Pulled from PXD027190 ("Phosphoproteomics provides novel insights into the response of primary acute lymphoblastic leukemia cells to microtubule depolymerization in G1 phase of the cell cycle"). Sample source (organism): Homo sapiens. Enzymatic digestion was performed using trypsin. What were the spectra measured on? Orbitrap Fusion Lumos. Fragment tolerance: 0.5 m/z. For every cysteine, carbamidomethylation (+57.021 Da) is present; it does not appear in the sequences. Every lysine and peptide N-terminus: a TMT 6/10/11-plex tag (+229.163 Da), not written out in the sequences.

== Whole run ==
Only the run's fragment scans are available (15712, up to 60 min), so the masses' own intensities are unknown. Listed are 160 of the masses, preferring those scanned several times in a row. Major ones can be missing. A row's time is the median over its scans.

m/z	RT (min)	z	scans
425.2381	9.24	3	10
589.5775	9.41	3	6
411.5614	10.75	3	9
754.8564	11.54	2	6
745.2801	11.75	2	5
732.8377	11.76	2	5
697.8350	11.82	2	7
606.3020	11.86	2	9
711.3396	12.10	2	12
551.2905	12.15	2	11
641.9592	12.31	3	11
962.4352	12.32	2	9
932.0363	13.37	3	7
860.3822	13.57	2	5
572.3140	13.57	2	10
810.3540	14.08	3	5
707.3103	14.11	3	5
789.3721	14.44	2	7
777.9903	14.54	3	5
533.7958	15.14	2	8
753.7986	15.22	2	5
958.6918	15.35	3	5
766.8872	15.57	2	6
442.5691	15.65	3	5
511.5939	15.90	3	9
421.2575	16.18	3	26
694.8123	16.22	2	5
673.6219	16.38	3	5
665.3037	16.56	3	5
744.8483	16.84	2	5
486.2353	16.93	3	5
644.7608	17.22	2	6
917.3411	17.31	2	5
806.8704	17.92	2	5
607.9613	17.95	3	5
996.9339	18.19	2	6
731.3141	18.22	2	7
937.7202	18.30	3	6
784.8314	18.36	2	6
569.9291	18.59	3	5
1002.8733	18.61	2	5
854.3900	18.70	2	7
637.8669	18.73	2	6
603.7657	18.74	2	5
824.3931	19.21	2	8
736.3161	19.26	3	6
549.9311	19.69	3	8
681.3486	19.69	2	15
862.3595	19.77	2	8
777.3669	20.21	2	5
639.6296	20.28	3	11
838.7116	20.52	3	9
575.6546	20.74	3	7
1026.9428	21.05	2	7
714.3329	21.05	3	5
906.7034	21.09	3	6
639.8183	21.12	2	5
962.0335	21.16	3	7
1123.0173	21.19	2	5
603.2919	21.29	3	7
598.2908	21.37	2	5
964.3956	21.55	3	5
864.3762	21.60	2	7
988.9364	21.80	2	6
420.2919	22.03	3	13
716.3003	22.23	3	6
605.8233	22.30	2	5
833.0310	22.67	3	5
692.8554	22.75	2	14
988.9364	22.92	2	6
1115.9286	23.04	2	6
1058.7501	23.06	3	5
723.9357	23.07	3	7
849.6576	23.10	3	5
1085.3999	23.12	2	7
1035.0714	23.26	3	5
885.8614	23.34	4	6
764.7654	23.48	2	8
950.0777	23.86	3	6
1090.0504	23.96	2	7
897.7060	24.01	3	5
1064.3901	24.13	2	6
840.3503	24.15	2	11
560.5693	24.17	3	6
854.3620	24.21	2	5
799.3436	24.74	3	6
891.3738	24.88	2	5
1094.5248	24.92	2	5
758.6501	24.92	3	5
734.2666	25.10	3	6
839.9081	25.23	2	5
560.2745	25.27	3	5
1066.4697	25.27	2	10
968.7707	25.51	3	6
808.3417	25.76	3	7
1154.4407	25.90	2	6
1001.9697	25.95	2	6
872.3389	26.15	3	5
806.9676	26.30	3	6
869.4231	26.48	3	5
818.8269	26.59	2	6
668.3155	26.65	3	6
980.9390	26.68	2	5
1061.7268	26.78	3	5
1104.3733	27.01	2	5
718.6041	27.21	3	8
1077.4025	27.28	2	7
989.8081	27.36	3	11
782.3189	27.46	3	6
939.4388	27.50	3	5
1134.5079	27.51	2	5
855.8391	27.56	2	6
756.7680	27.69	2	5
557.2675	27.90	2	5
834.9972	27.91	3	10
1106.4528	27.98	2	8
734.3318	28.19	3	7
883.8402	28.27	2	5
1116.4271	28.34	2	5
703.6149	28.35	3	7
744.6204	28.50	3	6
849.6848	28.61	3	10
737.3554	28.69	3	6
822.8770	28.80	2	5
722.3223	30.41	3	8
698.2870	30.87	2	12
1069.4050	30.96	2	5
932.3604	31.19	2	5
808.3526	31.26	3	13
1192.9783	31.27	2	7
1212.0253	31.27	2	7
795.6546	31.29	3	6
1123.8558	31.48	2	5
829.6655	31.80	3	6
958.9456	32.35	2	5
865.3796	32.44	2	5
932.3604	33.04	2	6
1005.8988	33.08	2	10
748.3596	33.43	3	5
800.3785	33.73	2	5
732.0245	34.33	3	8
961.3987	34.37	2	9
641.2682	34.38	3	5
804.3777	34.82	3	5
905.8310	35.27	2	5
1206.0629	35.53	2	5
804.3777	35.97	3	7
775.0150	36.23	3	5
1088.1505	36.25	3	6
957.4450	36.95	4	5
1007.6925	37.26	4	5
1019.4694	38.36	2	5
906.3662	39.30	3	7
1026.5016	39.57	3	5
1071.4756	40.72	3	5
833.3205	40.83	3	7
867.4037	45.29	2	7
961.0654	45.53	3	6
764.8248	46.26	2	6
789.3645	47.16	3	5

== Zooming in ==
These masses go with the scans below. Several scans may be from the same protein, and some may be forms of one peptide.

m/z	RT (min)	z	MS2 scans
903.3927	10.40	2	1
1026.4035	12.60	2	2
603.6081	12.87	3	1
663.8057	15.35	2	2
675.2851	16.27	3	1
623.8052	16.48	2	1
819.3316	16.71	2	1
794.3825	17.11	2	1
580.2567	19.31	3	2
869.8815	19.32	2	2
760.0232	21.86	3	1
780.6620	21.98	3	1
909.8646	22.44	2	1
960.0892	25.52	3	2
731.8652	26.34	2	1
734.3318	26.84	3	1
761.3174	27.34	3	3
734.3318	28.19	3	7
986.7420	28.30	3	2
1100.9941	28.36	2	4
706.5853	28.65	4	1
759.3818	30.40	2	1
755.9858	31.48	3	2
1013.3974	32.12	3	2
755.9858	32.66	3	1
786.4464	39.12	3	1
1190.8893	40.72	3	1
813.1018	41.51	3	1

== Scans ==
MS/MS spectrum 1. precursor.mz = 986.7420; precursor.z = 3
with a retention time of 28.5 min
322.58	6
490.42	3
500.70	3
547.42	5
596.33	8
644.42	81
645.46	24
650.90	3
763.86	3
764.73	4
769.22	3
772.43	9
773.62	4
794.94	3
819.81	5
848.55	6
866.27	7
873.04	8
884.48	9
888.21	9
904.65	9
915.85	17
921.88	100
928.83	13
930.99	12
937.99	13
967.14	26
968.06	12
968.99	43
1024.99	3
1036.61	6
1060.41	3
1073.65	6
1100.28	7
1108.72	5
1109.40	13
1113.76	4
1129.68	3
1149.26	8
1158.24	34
Proposed peptides:
1) CSSSSGGGS(ph)S(ph)GDEDGLELDGAPGGGK - very weak, 10%
2) CSSSS(ph)GGGSS(ph)GDEDGLELDGAPGGGK - very weak, 10%
3) CSSSS(ph)GGGS(ph)SGDEDGLELDGAPGGGK - very weak, 10%
4) CSSS(ph)SGGGS(ph)SGDEDGLELDGAPGGGK - very weak, 10%
Source protein: Protein RCC2 (RCC2, Q9P258), if the peptide is right
Fragment matches (top candidate): 644.42 y5, 1158.24 b21(2+), 645.46 y5 iso1, 1109.40 b21-H3PO4(2+), 930.99 b17-H3PO4(2+), 772.43 y7 or y14(2+), 866.27 b16-H3PO4(2+), 1036.61 b18(2+), 547.42 y4, 490.42 y3, 500.70 y9(2+), 1129.68 y10

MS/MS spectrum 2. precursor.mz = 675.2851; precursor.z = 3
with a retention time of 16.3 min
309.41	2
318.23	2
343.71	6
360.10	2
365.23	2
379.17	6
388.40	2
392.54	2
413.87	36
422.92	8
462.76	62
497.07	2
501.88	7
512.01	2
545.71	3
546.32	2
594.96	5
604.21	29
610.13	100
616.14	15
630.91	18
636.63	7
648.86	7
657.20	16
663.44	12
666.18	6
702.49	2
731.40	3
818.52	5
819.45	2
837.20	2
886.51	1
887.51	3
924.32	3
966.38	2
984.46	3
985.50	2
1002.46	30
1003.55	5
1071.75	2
Proposed peptides:
1) ACRS(ph)AS(ph)PSSQGWQGR - very strong, 99%
Source protein: Peroxisome proliferator-activated receptor gamma coactivator-related protein 1 (PPRC1, Q5VV67)
Fragment matches: 462.76 b6-H3PO4(2+), 1002.46 y9, 604.21 b8(2+), 501.88 y9(2+), 379.17 b5-H3PO4(2+), 343.71 b4-H3PO4(2+), 1003.55 y9 iso1, 818.52 y7, 594.96 b8-H2O(2+), 924.32 b6-H3PO4, 731.40 y6, 984.46 y9-H2O, 887.51 y8-H2O, 360.10 y3, 309.41 b3(2+), 819.45 y7 iso1, 985.50 y9-H2O iso1

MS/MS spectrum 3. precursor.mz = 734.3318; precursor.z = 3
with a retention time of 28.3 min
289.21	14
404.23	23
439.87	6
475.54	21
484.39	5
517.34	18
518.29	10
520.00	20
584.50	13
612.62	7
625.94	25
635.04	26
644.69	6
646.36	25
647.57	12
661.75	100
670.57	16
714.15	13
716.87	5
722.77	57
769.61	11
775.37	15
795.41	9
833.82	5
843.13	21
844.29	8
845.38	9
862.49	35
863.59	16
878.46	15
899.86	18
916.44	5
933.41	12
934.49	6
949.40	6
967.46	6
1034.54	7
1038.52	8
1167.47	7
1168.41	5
Proposed peptides:
1) TES(ph)PATAAETASEELDNR - strong, 90%
2) T(ph)ESPATAAETASEELDNR - very weak, 5%
Source protein: Structural maintenance of chromosomes protein 4 (SMC4, Q9NTJ3)
Fragment matches (top candidate): 661.75 b11-H2O(2+), 862.49 y7, 635.04 b10(2+), 646.36 y5, 625.94 b10-H2O(2+), 404.23 y3, 843.13 b14(2+), 520.00 b8(2+), 899.86 b15(2+), 517.34 y4, 863.59 y7 iso1, 670.57 b11(2+), 878.46 b6-H2O, 775.37 y6, 289.21 y2, 714.15 b12(2+), 584.50 b9(2+), 933.41 y8, 769.61 b13-H2O(2+), 845.38 y7-NH3, 795.41 b5, 1038.52 b8, 1167.47 b9, 1034.54 y9, 934.49 y8 iso1, 967.46 b7, 949.40 b7-H2O, 916.44 y8-NH3, 484.39 b7(2+), 833.82 b14-H2O(2+), 1168.41 b9 iso1

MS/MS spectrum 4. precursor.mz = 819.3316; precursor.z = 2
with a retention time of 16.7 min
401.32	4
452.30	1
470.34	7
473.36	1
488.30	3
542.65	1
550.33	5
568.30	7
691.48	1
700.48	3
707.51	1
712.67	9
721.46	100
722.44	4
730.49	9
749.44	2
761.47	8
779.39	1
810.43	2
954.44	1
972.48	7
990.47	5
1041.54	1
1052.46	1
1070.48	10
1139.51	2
Proposed peptides:
1) SRS(ph)WEDS(ph)PER - moderate, 75%
2) S(ph)RSWEDS(ph)PER - very weak, 10%
Source protein: Tight junction protein 2 (TJP2, Q9UDY2)
Fragment matches (top candidate): 1070.48 b6, 470.34 y4-H3PO4, 972.48 b6-H3PO4, 568.30 y4, 550.33 y4-H2O, 401.32 y3, 810.43 precursor-H2O(2+), 1139.51 b7-H3PO4, 1052.46 b6-H2O, 473.36 b2

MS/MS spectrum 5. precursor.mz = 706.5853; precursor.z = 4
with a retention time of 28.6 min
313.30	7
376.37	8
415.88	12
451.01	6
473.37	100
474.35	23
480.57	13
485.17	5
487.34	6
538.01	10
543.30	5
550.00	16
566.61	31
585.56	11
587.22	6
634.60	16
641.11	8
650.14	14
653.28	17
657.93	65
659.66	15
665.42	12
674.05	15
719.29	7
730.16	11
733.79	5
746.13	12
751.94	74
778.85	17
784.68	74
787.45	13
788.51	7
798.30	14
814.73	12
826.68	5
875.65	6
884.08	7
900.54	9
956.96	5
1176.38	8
Proposed peptides:
1) DELAELS(ph)EAES(ph)EGDEKPK - very strong, 99%
Source protein: Chromodomain-helicase-DNA-binding protein 9 (CHD9, Q3L8U1)
Fragment matches: 473.37 y2, 566.61 y6(2+), 778.85 y9(2+), 550.00 b8-H3PO4(2+), 634.60 b9(2+), 650.14 b10-H3PO4(2+), 798.30 b12-H3PO4(2+), 480.57 y4(2+), 787.45 b5, 415.88 y3(2+), 665.42 y8-H3PO4(2+), 814.73 y10(2+), 585.56 b9-H3PO4(2+), 730.16 y9-H3PO4(2+), 538.01 y5(2+), 900.54 b6, 1176.38 b16(2+), 376.37 y1, 788.51 b5 iso1, 884.08 b14-H3PO4(2+), 875.65 b13(2+), 587.22 b3, 826.68 b13-H3PO4(2+), 543.30 y10(3+)

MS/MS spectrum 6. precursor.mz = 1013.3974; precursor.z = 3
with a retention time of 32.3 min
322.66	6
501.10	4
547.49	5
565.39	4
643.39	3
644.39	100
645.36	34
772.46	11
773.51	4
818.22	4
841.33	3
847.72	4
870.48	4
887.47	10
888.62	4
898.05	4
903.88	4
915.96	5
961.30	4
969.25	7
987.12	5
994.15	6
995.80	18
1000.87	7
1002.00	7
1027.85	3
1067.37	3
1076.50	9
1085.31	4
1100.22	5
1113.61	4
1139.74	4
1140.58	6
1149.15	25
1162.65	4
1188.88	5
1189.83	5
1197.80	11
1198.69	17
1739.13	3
Proposed peptides:
1) CS(ph)S(ph)SS(ph)GGGSSGDEDGLELDGAPGGGK - very weak, 10%
2) CS(ph)S(ph)S(ph)SGGGSSGDEDGLELDGAPGGGK - very weak, 10%
3) CSSSS(ph)GGGS(ph)S(ph)GDEDGLELDGAPGGGK - very weak, 10%
4) CSSS(ph)SGGGS(ph)S(ph)GDEDGLELDGAPGGGK - very weak, 5%
Source protein: Protein RCC2 (RCC2, Q9P258), if the peptide is right
Fragment matches (top candidate): 644.39 y5, 645.36 y5 iso1, 1197.80 b21(2+) or b22-H3PO4(2+), 772.46 y7, 887.47 y8, 1076.50 b18(2+), 322.66 y5(2+), 1188.88 b21-H2O(2+), 547.49 y4, 888.62 y8 iso1, 565.39 y10(2+), 1113.61 b20-H3PO4(2+), 773.51 y7 iso1, 1162.65 b20(2+), 1067.37 b18-H2O(2+)

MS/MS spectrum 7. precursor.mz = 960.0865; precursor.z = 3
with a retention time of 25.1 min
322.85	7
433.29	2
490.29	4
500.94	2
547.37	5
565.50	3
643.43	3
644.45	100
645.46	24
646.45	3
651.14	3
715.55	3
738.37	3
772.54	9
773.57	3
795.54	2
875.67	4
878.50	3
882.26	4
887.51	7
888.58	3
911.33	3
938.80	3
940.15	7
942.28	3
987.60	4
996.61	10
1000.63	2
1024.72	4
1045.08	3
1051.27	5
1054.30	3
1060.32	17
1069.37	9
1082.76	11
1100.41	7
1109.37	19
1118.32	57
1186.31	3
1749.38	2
Proposed peptides:
1) CSSSSGGGSS(ph)GDEDGLELDGAPGGGK - weak, 55%
2) CSSSSGGGS(ph)SGDEDGLELDGAPGGGK - weak, 40%
Source protein: Protein RCC2 (RCC2, Q9P258)
Fragment matches (top candidate): 644.45 y5, 1118.32 b21(2+), 645.46 y5 iso1, 1082.76 b20(2+), 996.61 b18(2+), 1069.37 b21-H3PO4(2+), 772.54 y7 or y14(2+), 887.51 y8, 322.85 y5(2+), 940.15 b17(2+), 547.37 y4, 987.60 b18-H2O(2+), 490.29 y3, 1045.08 b19-H2O(2+), 738.37 b5, 565.50 y10(2+), 888.58 y8 iso1, 715.55 y6, 1000.63 y9, 500.94 y9(2+), 795.54 b6, 433.29 y2

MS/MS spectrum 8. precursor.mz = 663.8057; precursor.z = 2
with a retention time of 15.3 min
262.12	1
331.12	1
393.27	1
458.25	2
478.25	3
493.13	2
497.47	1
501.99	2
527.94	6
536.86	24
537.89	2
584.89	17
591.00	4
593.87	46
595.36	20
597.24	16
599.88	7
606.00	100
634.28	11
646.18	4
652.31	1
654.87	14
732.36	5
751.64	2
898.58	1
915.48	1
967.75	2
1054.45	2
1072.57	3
Proposed peptides:
1) YSDRFS(ph)SR - moderate, 75%
2) YSDRFSS(ph)R - very weak, 25%
Source protein: Serine/arginine-rich splicing factor 5 (SRSF5, Q13243)
Fragment matches (top candidate): 595.36 b3, 654.87 precursor-H2O(2+), 634.28 y5-H3PO4, 527.94 b7-H3PO4(2+), 732.36 y5, 478.25 y4-H3PO4, 393.27 b1, 898.58 b5, 331.12 y3-H3PO4

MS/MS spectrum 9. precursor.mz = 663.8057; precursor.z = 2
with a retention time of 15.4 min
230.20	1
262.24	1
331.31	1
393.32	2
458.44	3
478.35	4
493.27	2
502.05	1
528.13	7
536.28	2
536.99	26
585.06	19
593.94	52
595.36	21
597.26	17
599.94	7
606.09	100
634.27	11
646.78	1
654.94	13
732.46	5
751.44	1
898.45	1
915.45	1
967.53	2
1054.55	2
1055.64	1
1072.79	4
Proposed peptides:
1) YSDRFS(ph)SR - moderate, 65%
2) YSDRFSS(ph)R - very weak, 30%
Source protein: Serine/arginine-rich splicing factor 5 (SRSF5, Q13243)
Fragment matches (top candidate): 595.36 b3, 654.94 precursor-H2O(2+), 634.27 y5-H3PO4, 528.13 b7-H3PO4(2+), 732.46 y5, 478.35 y4-H3PO4, 967.53 b6-H3PO4, 1054.55 b7-H3PO4, 393.32 b1, 262.24 y2, 751.44 b4, 331.31 y3-H3PO4, 1055.64 b7-H3PO4 iso1

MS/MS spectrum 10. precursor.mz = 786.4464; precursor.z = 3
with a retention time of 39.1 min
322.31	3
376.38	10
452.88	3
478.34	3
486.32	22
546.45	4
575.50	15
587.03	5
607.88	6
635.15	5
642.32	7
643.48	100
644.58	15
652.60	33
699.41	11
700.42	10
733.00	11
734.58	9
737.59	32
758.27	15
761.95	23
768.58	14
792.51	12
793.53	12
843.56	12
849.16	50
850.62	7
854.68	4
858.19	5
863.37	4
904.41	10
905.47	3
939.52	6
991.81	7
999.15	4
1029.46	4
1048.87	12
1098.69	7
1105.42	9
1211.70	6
Proposed peptides:
1) QQPPLGPS(ph)SSLLSLPGLK - very weak, 30%
2) QQPPLGPSS(ph)SLLSLPGLK - very weak, 30%
3) QQPPLGPSSS(ph)LLSLPGLK - very weak, 30%
Source protein: TBC1 domain family member 10B (TBC1D10B, Q4KMP7)
Fragment matches (top candidate): 643.48 y4, 849.16 b14-H2O(2+), 652.60 b11-H3PO4(2+), 486.32 b2, 758.27 b12(2+), 644.58 y4 iso1, 792.51 b13-H2O(2+), 843.56 y6, 376.38 y1, 850.62 b6, 858.19 b14(2+), 546.45 y3, 322.31 y4(2+)

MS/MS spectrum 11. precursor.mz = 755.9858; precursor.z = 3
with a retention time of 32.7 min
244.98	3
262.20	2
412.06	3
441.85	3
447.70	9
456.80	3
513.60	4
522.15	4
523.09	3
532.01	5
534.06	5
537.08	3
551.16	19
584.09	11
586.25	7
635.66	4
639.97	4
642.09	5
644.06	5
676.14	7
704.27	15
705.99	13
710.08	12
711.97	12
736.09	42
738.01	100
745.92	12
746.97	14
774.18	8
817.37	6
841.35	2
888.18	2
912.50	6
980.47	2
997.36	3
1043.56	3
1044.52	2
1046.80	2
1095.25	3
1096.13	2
Proposed peptides:
1) M(ox)SYLTAMGADYLS(ph)CDSR - strong, 85%
Source protein: Tight junction protein 2 (TJP2, Q9UDY2)
Fragment matches: 551.16 b8(2+), 704.27 y5, 584.09 y9(2+), 586.25 b9(2+), 817.37 y6, 912.50 b6, 644.06 b10(2+), 1095.25 y8, 537.08 y4, 1043.56 b7, 441.85 y7-H3PO4(2+), 980.47 y7, 841.35 b5, 262.20 y2, 1096.13 y8 iso1, 1044.52 b7 iso1

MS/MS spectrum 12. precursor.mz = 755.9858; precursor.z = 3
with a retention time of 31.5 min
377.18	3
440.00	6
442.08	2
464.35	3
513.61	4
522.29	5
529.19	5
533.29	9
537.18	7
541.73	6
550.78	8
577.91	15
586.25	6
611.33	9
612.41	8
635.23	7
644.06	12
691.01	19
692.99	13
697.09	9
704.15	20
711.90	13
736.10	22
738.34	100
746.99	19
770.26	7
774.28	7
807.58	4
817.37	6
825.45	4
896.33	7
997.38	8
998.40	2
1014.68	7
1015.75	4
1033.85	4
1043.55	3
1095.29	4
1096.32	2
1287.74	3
The same precursor as scan 11. A modification may sit on another residue here, which would move the fragments between the two sites. The peaks in common include scan 11's b7, b8(2+), b9(2+), b10(2+), y4, y5, y6 and y8.
Proposed peptides:
1) MSYLTAM(ox)GADYLS(ph)CDSR - strong, 85%
2) MSYLTAM(ox)GADYLSCDS(ph)R - very weak, 10%
Source protein: Tight junction protein 2 (TJP2, Q9UDY2)
Fragment matches (top candidate): 704.15 y5, 644.06 b10(2+), 611.33 b3, 550.78 b8(2+), 537.18 y4, 817.37 y6, 541.73 b8-H2O(2+), 586.25 b9(2+), 825.45 b5, 1095.29 y8, 1043.55 b7, 377.18 y3, 1096.32 y8 iso1

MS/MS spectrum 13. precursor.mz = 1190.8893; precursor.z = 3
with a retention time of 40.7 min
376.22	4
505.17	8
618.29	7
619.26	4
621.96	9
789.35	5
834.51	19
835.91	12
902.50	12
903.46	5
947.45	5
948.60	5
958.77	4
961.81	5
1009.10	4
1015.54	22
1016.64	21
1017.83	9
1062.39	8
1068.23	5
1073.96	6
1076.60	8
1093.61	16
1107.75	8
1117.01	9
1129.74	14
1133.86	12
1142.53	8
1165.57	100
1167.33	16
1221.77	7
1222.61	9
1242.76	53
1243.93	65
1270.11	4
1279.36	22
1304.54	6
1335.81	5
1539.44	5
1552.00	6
Proposed peptides:
1) DSQQTLINIPSLNDS(ph)DSEIEDISEIESNR - very weak, 35%
2) DSQQTLINIPSLNDSDS(ph)EIEDISEIESNR - very weak, 25%
3) DSQQTLINIPS(ph)LNDSDSEIEDISEIESNR - very weak, 25%
Source protein: Tight junction protein 2 (TJP2, Q9UDY2)
Fragment matches (top candidate): 1242.76 b9, 1015.54 b7, 834.51 y7, 1129.74 b8, 902.50 b6, 1133.86 b18(2+), 621.96 b9(2+), 1062.39 y9, 505.17 y4, 618.29 y5, 1221.77 y21(2+), 1304.54 y11, 789.35 b5, 947.45 y8, 903.46 b6 iso1, 376.22 y3

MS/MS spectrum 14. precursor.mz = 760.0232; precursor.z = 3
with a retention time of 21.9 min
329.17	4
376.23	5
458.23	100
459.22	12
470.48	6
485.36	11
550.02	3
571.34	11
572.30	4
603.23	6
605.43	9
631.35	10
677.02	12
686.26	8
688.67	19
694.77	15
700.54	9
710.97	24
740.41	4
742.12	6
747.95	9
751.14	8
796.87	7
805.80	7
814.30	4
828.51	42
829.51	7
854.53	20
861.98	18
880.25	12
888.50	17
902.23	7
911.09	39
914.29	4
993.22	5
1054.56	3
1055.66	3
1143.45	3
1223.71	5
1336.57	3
Proposed peptides:
1) VGVSQQPEDS(ph)QQDLPGER - very strong, 99%
Source protein: Plexin-B2 (PLXNB2, O15031)
Fragment matches: 458.23 y4, 828.51 b6, 911.09 b14(2+), 854.53 b13(2+), 861.98 b14-H3PO4(2+), 888.50 y15-H2O(2+), 459.22 y4 iso1, 677.02 y12-H3PO4(2+), 485.36 b3, 571.34 y5, 700.54 b5, 747.95 b12-H3PO4(2+), 686.26 y6, 829.51 b6 iso1, 796.87 b12(2+), 814.30 y7, 329.17 b1, 1336.57 b10, 1054.56 b8

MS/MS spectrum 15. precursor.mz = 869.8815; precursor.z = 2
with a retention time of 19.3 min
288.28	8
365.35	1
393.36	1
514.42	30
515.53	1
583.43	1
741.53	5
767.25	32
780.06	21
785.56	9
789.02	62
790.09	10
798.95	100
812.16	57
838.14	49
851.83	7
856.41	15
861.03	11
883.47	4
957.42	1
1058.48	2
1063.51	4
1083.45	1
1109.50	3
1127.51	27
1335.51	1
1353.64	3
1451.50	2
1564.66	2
Proposed peptides:
1) YM(ox)NSDTTS(ph)PELR - very strong, 98%
Source protein: Paired amphipathic helix protein Sin3a (SIN3A, Q96ST3)
Fragment matches: 514.42 y4, 1127.51 b8-H3PO4, 856.41 b5, 861.03 precursor-H2O(2+), 785.56 y7-H3PO4, 288.28 y2, 741.53 b4, 883.47 y7, 1353.64 b10-H3PO4, 1451.50 b10, 1564.66 b11, 1058.48 b7, 957.42 b6, 365.35 a1, 583.43 y5-H3PO4, 515.53 y4 iso1

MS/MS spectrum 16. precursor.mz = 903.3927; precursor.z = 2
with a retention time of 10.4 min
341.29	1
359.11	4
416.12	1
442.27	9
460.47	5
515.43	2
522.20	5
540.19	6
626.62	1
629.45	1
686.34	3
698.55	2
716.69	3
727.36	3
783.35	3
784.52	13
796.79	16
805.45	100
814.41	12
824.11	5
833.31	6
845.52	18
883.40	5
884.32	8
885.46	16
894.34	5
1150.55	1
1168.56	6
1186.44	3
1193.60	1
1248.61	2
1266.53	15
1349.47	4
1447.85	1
Proposed peptides:
1) ERPS(ph)SREDTPS(ph)R - weak, 40%
2) ERPSS(ph)REDTPS(ph)R - very weak, 35%
3) ERPSS(ph)REDT(ph)PSR - very weak, 10%
4) ERPS(ph)SREDT(ph)PSR - very weak, 5%
Source protein: Tight junction protein 2 (TJP2, Q9UDY2)
Fragment matches (top candidate): 1266.53 b8, 784.52 y6, 442.27 y4-H3PO4, 1168.56 b8-H3PO4, 540.19 y4, 894.34 precursor-H2O(2+), 522.20 y4-H2O, 359.11 b1, 686.34 y6-H3PO4, 1248.61 b8-H2O, 341.29 y3-H3PO4, 1193.60 y10-H3PO4

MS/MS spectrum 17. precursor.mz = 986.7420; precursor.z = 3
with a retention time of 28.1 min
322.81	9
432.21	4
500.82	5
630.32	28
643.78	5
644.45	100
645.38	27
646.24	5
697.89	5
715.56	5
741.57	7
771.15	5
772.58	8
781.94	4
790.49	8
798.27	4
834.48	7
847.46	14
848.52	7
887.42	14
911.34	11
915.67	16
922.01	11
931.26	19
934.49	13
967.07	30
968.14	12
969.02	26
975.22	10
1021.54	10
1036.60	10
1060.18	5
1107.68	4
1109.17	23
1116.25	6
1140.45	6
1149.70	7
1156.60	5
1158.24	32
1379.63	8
Proposed peptides:
1) CSSS(ph)SGGGS(ph)SGDEDGLELDGAPGGGK - very weak, 10%
2) CSSSS(ph)GGGS(ph)SGDEDGLELDGAPGGGK - very weak, 10%
3) CSSS(ph)SGGGSS(ph)GDEDGLELDGAPGGGK - very weak, 10%
4) CSSSS(ph)GGGSS(ph)GDEDGLELDGAPGGGK - very weak, 10%
Source protein: Protein RCC2 (RCC2, Q9P258), if the peptide is right
Fragment matches (top candidate): 644.45 y5, 1158.24 b21(2+), 645.38 y5 iso1, 1109.17 b21-H3PO4(2+), 931.26 b17-H3PO4(2+), 915.67 b16(2+), 887.42 y8, 847.46 a6, 1036.60 b18(2+), 322.81 y5(2+), 790.49 a5, 772.58 y7 or y14(2+), 834.48 b7-H3PO4, 715.56 y6, 1156.60 b9, 500.82 y9(2+)

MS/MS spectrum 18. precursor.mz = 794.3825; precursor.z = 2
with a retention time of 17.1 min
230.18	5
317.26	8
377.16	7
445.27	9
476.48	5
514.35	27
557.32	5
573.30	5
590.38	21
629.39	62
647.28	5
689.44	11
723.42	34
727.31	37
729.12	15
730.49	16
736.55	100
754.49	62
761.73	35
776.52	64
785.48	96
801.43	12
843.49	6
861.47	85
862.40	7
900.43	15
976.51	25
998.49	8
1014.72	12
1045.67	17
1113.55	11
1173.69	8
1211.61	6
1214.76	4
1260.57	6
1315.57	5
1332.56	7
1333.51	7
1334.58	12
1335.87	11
Proposed peptides:
1) SQS(ph)DTAVNVTTR - very strong, 99%
Source protein: Synaptotagmin-like protein 3 (SYTL3, Q4VX76)
Fragment matches: 785.48 precursor-H2O(2+), 861.47 y8, 629.39 b4-H3PO4, 727.31 b4, 514.35 b3-H3PO4, 976.51 y9, 590.38 y5, 1045.67 y10-H3PO4, 730.49 b5-H3PO4, 900.43 b7-H3PO4, 801.43 b6-H3PO4, 689.44 y6, 1113.55 b9-H3PO4, 445.27 b2, 1173.69 y11-H3PO4, 317.26 b1, 998.49 b7, 377.16 y3, 862.40 y8 iso1, 843.49 y8-H2O, 1211.61 b9, 476.48 y4, 573.30 y5-NH3, 1315.57 b11-H3PO4, 1214.76 b10-H3PO4

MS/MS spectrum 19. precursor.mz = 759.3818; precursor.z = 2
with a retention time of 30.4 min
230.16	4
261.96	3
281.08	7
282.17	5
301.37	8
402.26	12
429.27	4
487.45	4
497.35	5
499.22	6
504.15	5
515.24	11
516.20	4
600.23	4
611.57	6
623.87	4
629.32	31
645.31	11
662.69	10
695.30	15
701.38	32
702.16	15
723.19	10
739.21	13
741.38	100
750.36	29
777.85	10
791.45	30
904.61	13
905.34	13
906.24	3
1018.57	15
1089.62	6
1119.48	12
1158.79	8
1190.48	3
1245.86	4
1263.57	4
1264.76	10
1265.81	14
Proposed peptides:
1) ATIFEINAS(ph)SR - moderate, 80%
2) ATIFEINASS(ph)R - very weak, 20%
Source protein: ATP-dependent RNA helicase DDX54 (DDX54, Q8TDD1)
Fragment matches (top candidate): 629.32 y6-H3PO4, 791.45 b5, 750.36 precursor-H2O(2+), 1018.57 b7 or y9-H3PO4, 905.34 y8-H3PO4, 904.61 b6, 1119.48 y10-H3PO4, 402.26 b2 or y4-H3PO4, 515.24 b3, 301.37 b1, 1158.79 b9-H3PO4, 1089.62 b8, 497.35 b3-H2O, 1245.86 b10-H3PO4, 487.45 a3, 429.27 y3, 600.23 y10-H2O(2+), 906.24 y8-H3PO4 iso1

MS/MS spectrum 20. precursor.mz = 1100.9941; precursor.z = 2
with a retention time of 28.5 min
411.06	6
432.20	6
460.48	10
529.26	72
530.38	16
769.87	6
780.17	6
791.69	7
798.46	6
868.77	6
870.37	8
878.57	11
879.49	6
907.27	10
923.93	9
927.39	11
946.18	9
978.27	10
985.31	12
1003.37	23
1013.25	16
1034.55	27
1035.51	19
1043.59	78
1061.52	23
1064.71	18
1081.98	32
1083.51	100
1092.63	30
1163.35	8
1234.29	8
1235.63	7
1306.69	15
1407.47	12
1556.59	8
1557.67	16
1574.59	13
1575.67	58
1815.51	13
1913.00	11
Proposed peptides:
1) TES(ph)PATAAETASEELDNR - strong, 90%
Source protein: Structural maintenance of chromosomes protein 4 (SMC4, Q9NTJ3)
Fragment matches: 529.26 b3-H3PO4, 1034.55 y9, 1035.51 y9 iso1, 1557.67 y15-NH3, 530.38 b3-H3PO4 iso1, 1574.59 y15, 1913.00 b16, 878.57 b6-H2O, 460.48 b2, 879.49 b6-H2O iso1, 798.46 b6-H3PO4, 432.20 a2

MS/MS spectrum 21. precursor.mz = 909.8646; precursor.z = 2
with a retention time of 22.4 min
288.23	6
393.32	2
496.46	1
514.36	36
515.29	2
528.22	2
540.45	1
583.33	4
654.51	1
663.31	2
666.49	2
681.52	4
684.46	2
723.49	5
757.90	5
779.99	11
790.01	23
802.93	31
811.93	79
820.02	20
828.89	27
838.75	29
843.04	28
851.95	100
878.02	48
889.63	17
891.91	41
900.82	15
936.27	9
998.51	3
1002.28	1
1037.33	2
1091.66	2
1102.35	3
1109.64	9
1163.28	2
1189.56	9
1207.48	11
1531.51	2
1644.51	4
Against scan 15, the neutral mass is about 79.97 Da heavier. Recurring here: that scan's y2 and y4. Moved by the same mass: scan 15's b5 to 936.27, b6 to 1037.33, b10 to 1531.51, b11 to 1644.51.
Proposed peptides:
1) YM(ox)NS(ph)DTTS(ph)PELR - very strong, 98%
Source protein: Paired amphipathic helix protein Sin3a (SIN3A, Q96ST3)
Fragment matches: 514.36 y4, 900.82 precursor-H2O(2+), 1207.48 b8-H3PO4, 936.27 b5, 288.23 y2, 723.49 b4-H3PO4, 681.52 y5, 583.33 y5-H3PO4, 1644.51 b11, 998.51 y8, 1037.33 b6, 1531.51 b10, 663.31 y5-H2O, 515.29 y4 iso1, 684.46 y6-H3PO4

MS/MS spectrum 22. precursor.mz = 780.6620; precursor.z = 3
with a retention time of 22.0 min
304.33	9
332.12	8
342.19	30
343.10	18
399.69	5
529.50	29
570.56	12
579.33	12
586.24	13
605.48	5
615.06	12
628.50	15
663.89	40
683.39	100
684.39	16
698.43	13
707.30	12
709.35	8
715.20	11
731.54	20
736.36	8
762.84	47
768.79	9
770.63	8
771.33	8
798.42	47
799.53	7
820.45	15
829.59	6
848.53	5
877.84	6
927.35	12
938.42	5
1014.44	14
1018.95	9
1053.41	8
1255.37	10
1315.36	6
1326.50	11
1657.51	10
Proposed peptides:
1) LPS(ph)DTDDSDASEDPGPGAER - moderate, 80%
2) LPSDT(ph)DDSDASEDPGPGAER - very weak, 15%
Source protein: 18S rRNA aminocarboxypropyltransferase (TSR3, Q9UJK0)
Fragment matches (top candidate): 683.39 y7, 762.84 b12-H2O(2+), 798.42 y8, 663.89 b10(2+), 342.19 y7(2+), 529.50 y5, 684.39 y7 iso1, 628.50 b9(2+), 820.45 b13-H2O(2+), 1014.44 y10, 698.43 b11-H2O(2+), 586.24 y6, 615.06 b10-H3PO4(2+), 707.30 b11(2+), 927.35 y9, 579.33 a3 or b9-H3PO4(2+), 1326.50 b10, 1657.51 b13, 1255.37 b9, 1018.95 b18(2+), 304.33 y2 or b3(2+), 1053.41 b7, 799.53 y8 iso1, 829.59 b13(2+), 1315.36 b11-H3PO4, 877.84 b14(2+), 938.42 b6, 399.69 y8(2+)

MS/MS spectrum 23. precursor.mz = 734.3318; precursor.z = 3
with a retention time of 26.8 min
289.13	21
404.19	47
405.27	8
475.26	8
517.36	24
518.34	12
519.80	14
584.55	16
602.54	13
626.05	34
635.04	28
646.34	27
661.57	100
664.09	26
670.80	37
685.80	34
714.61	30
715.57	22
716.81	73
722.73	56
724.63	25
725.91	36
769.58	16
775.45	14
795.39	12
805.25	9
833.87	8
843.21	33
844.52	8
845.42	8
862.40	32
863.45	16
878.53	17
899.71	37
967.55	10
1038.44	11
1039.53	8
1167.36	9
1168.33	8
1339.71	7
The same precursor as scan 3. Shared peaks include that scan's b14(2+), b15(2+), y2, y3, y4, y5, y6 and y7.
Proposed peptides:
1) TES(ph)PATAAETASEELDNR - strong, 90%
Source protein: Structural maintenance of chromosomes protein 4 (SMC4, Q9NTJ3)
Fragment matches: 661.57 b11-H2O(2+), 404.19 y3, 899.71 b15(2+), 626.05 b10-H2O(2+), 843.21 b14(2+), 862.40 y7, 635.04 b10(2+), 646.34 y5, 517.36 y4, 289.13 y2, 769.58 b13-H2O(2+), 584.55 b9(2+), 863.45 y7 iso1, 775.45 y6, 519.80 b8(2+), 795.39 b5, 1038.44 b8, 967.55 b7, 405.27 y3 iso1, 833.87 b14-H2O(2+), 1039.53 b8 iso1, 1339.71 b11

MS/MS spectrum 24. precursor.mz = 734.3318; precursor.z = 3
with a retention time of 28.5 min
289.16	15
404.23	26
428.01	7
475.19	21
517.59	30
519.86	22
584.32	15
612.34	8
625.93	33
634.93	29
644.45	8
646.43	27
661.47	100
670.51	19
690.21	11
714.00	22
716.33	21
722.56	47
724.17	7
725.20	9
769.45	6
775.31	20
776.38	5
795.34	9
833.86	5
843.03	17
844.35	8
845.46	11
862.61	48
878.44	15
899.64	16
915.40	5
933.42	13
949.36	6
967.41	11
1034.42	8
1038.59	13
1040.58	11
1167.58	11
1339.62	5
Same precursor as scan 3 and at about the same time. Recurring here: that scan's b15(2+), y2, y3, y5, y6, y7, y8 and y9.
Proposed peptides:
1) TES(ph)PATAAETASEELDNR - strong, 90%
2) T(ph)ESPATAAETASEELDNR - very weak, 5%
Source protein: Structural maintenance of chromosomes protein 4 (SMC4, Q9NTJ3)
Fragment matches (top candidate): 661.47 b11-H2O(2+), 862.61 y7, 625.93 b10-H2O(2+), 517.59 y9(2+) or y4, 634.93 b10(2+), 646.43 y5, 404.23 y3, 714.00 b12(2+), 519.86 b8(2+), 775.31 y6, 670.51 b11(2+), 843.03 b14(2+), 899.64 b15(2+), 878.44 b6-H2O, 289.16 y2, 584.32 b9(2+), 1038.59 b8, 933.42 y8, 1167.58 b9, 967.41 b7, 845.46 y7-NH3, 795.34 b5, 844.35 y7-H2O, 1034.42 y9, 644.45 y12-H2O(2+), 724.17 b4, 949.36 b7-H2O, 769.45 b13-H2O(2+), 1339.62 b11, 776.38 y6 iso1, 915.40 y8-H2O, 833.86 b14-H2O(2+)

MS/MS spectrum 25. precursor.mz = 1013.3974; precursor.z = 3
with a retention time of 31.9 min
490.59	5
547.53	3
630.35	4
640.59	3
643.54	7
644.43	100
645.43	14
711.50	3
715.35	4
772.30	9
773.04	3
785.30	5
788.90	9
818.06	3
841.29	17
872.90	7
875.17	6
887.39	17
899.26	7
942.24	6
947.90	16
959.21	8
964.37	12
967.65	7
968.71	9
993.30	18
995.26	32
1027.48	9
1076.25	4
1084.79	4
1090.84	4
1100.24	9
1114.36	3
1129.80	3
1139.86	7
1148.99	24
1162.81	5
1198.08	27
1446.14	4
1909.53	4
Proposed peptides:
1) CSSS(ph)SGGGS(ph)S(ph)GDEDGLELDGAPGGGK - very weak, 15%
2) CSSSS(ph)GGGS(ph)S(ph)GDEDGLELDGAPGGGK - very weak, 15%
3) CS(ph)S(ph)SSGGGSS(ph)GDEDGLELDGAPGGGK - very weak, 10%
4) CS(ph)S(ph)SSGGGS(ph)SGDEDGLELDGAPGGGK - very weak, 10%
Source protein: Protein RCC2 (RCC2, Q9P258), if the peptide is right
Fragment matches (top candidate): 644.43 y5, 1198.08 b21(2+), 1148.99 b21-H3PO4(2+), 887.39 y8, 645.43 y5 iso1, 772.30 y7 or y14(2+), 1027.48 b18-H3PO4(2+), 942.24 y17(2+), 875.17 b6, 1909.53 b16, 715.35 y6, 1084.79 b19-H3PO4(2+), 1076.25 b18(2+), 818.06 b5

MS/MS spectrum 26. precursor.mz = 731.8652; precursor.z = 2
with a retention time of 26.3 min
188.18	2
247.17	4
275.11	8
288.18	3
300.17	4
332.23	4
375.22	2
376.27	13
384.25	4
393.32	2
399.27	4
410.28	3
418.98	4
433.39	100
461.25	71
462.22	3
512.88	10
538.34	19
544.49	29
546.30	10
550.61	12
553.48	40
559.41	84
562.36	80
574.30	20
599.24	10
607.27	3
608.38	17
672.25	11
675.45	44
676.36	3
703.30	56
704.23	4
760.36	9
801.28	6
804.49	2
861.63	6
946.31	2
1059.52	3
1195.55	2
Proposed peptides:
1) Y(ph)AEDIEGK - weak, 50%
Source protein: Chromodomain-helicase-DNA-binding protein 9 (CHD9, Q3L8U1), if the peptide is right
Fragment matches: 433.39 y2, 562.36 y3, 675.45 y4, 376.27 y1, 760.36 a4, 676.36 y4 iso1, 1059.52 a7

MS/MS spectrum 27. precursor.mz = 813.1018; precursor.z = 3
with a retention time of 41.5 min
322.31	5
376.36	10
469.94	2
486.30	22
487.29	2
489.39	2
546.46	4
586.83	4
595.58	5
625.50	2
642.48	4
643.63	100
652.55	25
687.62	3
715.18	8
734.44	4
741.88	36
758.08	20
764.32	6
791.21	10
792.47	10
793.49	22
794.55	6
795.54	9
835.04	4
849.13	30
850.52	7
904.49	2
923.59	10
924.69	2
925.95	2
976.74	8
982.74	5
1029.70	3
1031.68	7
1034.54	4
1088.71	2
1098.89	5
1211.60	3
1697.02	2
Proposed peptides:
1) QQPPLGPSS(ph)SLLS(ph)LPGLK - weak, 45%
2) QQPPLGPSSS(ph)LLS(ph)LPGLK - weak, 45%
3) QQPPLGPS(ph)SSLLS(ph)LPGLK - very weak, 10%
Source protein: TBC1 domain family member 10B (TBC1D10B, Q4KMP7)
Fragment matches (top candidate): 643.63 y4, 849.13 b14-H3PO4(2+), 652.55 b11-H3PO4(2+), 486.30 b2, 793.49 b5, 758.08 b12(2+), 923.59 y6, 792.47 b13-H3PO4(2+), 376.36 y1, 976.74 y16(2+), 850.52 b6, 982.74 b17-H3PO4(2+), 322.31 y4(2+), 1034.54 b8, 546.46 y3, 487.29 b2 iso1, 924.69 y6 iso1, 925.95 b16-H3PO4(2+), 489.39 y2, 625.50 y4-H2O, 1697.02 b14-H3PO4, 469.94 y7-H3PO4(2+)

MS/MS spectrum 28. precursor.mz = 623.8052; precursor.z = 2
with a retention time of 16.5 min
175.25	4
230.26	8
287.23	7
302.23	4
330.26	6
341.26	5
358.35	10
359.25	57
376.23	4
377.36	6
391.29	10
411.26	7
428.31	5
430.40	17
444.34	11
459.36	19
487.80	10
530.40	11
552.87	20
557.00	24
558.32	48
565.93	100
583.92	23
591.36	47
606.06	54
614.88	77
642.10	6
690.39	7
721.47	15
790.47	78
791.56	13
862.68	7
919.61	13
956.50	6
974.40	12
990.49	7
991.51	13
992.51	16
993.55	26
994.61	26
Proposed peptides:
1) GATVYS(ph)PSR - very strong, 99%
Source protein: Histone-lysine N-methyltransferase SETD5 (SETD5, Q9C0A6)
Fragment matches: 790.47 b6-H3PO4, 614.88 precursor-H2O(2+), 359.25 y3, 558.32 b4, 591.36 y5-H3PO4, 459.36 b3, 721.47 b5, 791.56 b6-H3PO4 iso1, 530.40 a4, 358.35 b2, 690.39 y6-H3PO4, 287.23 b1, 862.68 y8-H3PO4, 330.26 a2, 428.31 y4-H3PO4, 175.25 y1

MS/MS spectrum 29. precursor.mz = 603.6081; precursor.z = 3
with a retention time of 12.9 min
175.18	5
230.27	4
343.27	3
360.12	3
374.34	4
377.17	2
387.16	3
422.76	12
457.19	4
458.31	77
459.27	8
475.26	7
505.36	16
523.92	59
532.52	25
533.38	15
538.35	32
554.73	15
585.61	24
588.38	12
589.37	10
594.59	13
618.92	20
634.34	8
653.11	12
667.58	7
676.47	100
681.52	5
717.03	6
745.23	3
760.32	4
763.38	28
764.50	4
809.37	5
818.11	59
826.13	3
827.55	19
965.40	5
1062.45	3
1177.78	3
Proposed peptides:
1) IDDRDSDEEGASDR - very strong, 99%
Source protein: ATP-dependent RNA helicase DDX54 (DDX54, Q8TDD1)
Fragment matches: 676.47 y12(2+), 458.31 b2, 523.92 b7(2+), 818.11 b13(2+), 763.38 y7, 618.92 y11(2+), 827.55 b5-NH3, 505.36 y5, 588.38 b8(2+), 422.76 b5(2+), 653.11 b9(2+), 634.34 y6, 459.27 b2 iso1, 717.03 b11(2+), 175.18 y1, 965.40 y9, 681.52 b10(2+), 764.50 y7 iso1, 760.32 b12(2+), 1062.45 y10-H2O, 343.27 b1, 360.12 y3-NH3, 377.17 y3

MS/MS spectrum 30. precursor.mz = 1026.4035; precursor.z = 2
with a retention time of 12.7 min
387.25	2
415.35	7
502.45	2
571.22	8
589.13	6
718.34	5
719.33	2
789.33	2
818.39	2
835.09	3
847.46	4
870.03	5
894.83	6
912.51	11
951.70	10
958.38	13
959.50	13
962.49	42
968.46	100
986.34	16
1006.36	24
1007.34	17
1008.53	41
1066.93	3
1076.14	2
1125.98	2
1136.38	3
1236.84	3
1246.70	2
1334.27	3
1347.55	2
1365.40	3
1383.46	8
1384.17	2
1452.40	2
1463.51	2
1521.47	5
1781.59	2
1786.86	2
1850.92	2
Proposed peptides:
1) GGASS(ph)SCCEEEQTQGR - strong, 95%
Source protein: 18S rRNA aminocarboxypropyltransferase (TSR3, Q9UJK0)
Fragment matches: 958.38 y8-H2O, 571.22 b5-H3PO4, 1383.46 y11, 415.35 b3, 589.13 y5, 718.34 y6, 847.46 y7, 1334.27 b10, 1136.38 y9, 387.25 a3, 1463.51 b11, 818.39 b7-H3PO4, 719.33 y6 iso1, 1452.40 y12-H3PO4, 1076.14 b8

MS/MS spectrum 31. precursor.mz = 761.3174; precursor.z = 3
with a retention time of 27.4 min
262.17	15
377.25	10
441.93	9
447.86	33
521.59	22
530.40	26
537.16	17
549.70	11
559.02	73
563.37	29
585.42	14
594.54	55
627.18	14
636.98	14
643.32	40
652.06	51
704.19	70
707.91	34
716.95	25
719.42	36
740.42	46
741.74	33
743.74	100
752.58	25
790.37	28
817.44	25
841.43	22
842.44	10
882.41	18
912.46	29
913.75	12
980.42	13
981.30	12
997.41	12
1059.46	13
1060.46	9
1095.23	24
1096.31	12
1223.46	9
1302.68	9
Compared with scan 11, the neutral mass is about 15.99 Da heavier. Shared peaks include scan 11's b5, b6, y2, y4, y5, y7 and y8. Shifted by that mass, divided by the ion's charge: that scan's b7 to 1059.46, b8(2+) to 559.02, b9(2+) to 594.54, b10(2+) to 652.06.
Proposed peptides:
1) M(ox)SYLTAM(ox)GADYLS(ph)CDSR - strong, 85%
2) M(ox)SYLTAM(ox)GADYLSCDS(ph)R - very weak, 15%
Source protein: Tight junction protein 2 (TJP2, Q9UDY2)
Fragment matches (top candidate): 559.02 b8(2+), 704.19 y5, 594.54 b9(2+), 652.06 b10(2+), 740.42 b4, 719.42 y6-H3PO4, 912.46 b6, 563.37 y10-H3PO4(2+), 790.37 b12(2+), 530.40 b7(2+), 1095.23 y8, 841.43 b5, 882.41 y7-H3PO4, 537.16 y4, 262.17 y2, 636.98 y11-H3PO4(2+), 585.42 b9-H2O(2+), 627.18 b3, 980.42 y7, 1059.46 b7, 1096.31 y8 iso1, 997.41 y8-H3PO4, 549.70 b8-H2O(2+), 842.44 b5 iso1, 377.25 y3 or b1, 1302.68 b10, 1060.46 b7 iso1, 441.93 y7-H3PO4(2+), 1223.46 y10

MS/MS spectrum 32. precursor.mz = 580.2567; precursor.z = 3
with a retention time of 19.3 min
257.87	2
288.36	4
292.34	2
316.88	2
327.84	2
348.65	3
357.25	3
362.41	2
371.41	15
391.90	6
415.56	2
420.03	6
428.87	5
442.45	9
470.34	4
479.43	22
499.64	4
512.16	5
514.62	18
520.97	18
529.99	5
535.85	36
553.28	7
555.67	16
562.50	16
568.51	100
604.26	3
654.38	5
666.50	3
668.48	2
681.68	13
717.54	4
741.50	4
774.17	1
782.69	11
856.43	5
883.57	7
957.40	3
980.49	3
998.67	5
The same neutral mass as scan 15, at another charge and at about the same time. Shared peaks include scan 15's b4, b5, b6, y2, y4 and y7.
Proposed peptides:
1) YM(ox)NSDTTS(ph)PELR - very strong, 98%
Source protein: Paired amphipathic helix protein Sin3a (SIN3A, Q96ST3)
Fragment matches: 479.43 b6(2+), 520.97 b7-H2O(2+), 514.62 y4, 371.41 b4(2+), 681.68 y5, 782.69 y6, 442.45 y7(2+), 883.57 y7, 391.90 y6(2+), 529.99 b7(2+), 998.67 y8, 654.38 b3, 856.43 b5, 288.36 y2, 741.50 b4, 717.54 b10-H2O(2+), 470.34 b6-H2O(2+), 957.40 b6, 257.87 y4(2+)

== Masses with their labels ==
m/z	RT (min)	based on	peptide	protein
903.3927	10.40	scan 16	ERPS(ph)SREDTPS(ph)R (site uncertain)	TJP2
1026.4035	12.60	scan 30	GGASS(ph)SCCEEEQTQGR	TSR3
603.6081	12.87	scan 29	IDDRDSDEEGASDR	DDX54
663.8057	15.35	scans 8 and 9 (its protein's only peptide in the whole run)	YSDRFS(ph)SR (site uncertain)	SRSF5 (rests on one peptide)
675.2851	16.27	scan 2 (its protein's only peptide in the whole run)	ACRS(ph)AS(ph)PSSQGWQGR	PPRC1 (rests on one peptide)
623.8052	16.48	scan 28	GATVYS(ph)PSR	SETD5
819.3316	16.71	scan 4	SRS(ph)WEDS(ph)PER (site uncertain)	TJP2
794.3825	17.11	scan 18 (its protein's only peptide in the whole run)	SQS(ph)DTAVNVTTR	SYTL3 (rests on one peptide)
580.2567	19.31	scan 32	YM(ox)NSDTTS(ph)PELR	SIN3A
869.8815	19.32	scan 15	YM(ox)NSDTTS(ph)PELR	SIN3A
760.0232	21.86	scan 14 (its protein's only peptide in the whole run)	VGVSQQPEDS(ph)QQDLPGER	PLXNB2 (rests on one peptide)
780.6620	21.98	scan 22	LPS(ph)DTDDSDASEDPGPGAER (site uncertain)	TSR3
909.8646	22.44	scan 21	YM(ox)NS(ph)DTTS(ph)PELR	SIN3A
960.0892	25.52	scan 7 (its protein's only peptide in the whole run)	CSSSSGGGSS(ph)GDEDGLELDGAPGGGK (site uncertain)	RCC2 (rests on one peptide)
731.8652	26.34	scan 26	Y(ph)AEDIEGK (uncertain)	CHD9, if the peptide is right
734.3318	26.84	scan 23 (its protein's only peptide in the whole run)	TES(ph)PATAAETASEELDNR	SMC4 (rests on one peptide)
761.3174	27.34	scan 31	M(ox)SYLTAM(ox)GADYLS(ph)CDSR (site uncertain)	TJP2
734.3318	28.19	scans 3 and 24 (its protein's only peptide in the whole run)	TES(ph)PATAAETASEELDNR (site uncertain)	SMC4 (rests on one peptide)
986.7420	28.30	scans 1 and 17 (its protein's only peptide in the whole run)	CSSS(ph)SGGGS(ph)SGDEDGLELDGAPGGGK (only a guess)	RCC2, if the peptide is right (rests on one peptide)
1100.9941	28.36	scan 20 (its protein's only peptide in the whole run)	TES(ph)PATAAETASEELDNR	SMC4 (rests on one peptide)
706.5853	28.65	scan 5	DELAELS(ph)EAES(ph)EGDEKPK	CHD9
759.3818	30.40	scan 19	ATIFEINAS(ph)SR (site uncertain)	DDX54
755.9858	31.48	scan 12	MSYLTAM(ox)GADYLS(ph)CDSR (site uncertain)	TJP2
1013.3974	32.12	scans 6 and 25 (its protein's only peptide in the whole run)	CSSS(ph)SGGGS(ph)S(ph)GDEDGLELDGAPGGGK (only a guess)	RCC2, if the peptide is right (rests on one peptide)
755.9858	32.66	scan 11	M(ox)SYLTAMGADYLS(ph)CDSR	TJP2
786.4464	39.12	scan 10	QQPPLGPS(ph)SSLLSLPGLK (site uncertain)	TBC1D10B
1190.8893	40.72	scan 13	DSQQTLINIPSLNDS(ph)DSEIEDISEIESNR (site uncertain)	TJP2
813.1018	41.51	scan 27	QQPPLGPSS(ph)SLLS(ph)LPGLK (site uncertain)	TBC1D10B

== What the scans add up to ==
- Scans 4, 11, 12, 13, 16 and 31: 4 peptides of Tight junction protein 2 (TJP2, Q9UDY2). These scans cover residues 168-177, 384-412, 437-448 and 901-917 of its 1190 residues.
- Scans 19 and 29: 2 peptides of ATP-dependent RNA helicase DDX54 (DDX54, Q8TDD1). These scans cover residues 573-583 and 777-790 of its 881 residues.
- Scans 22 and 30: 2 peptides of 18S rRNA aminocarboxypropyltransferase (TSR3, Q9UJK0). These scans cover residues 257-292 of its 312 residues.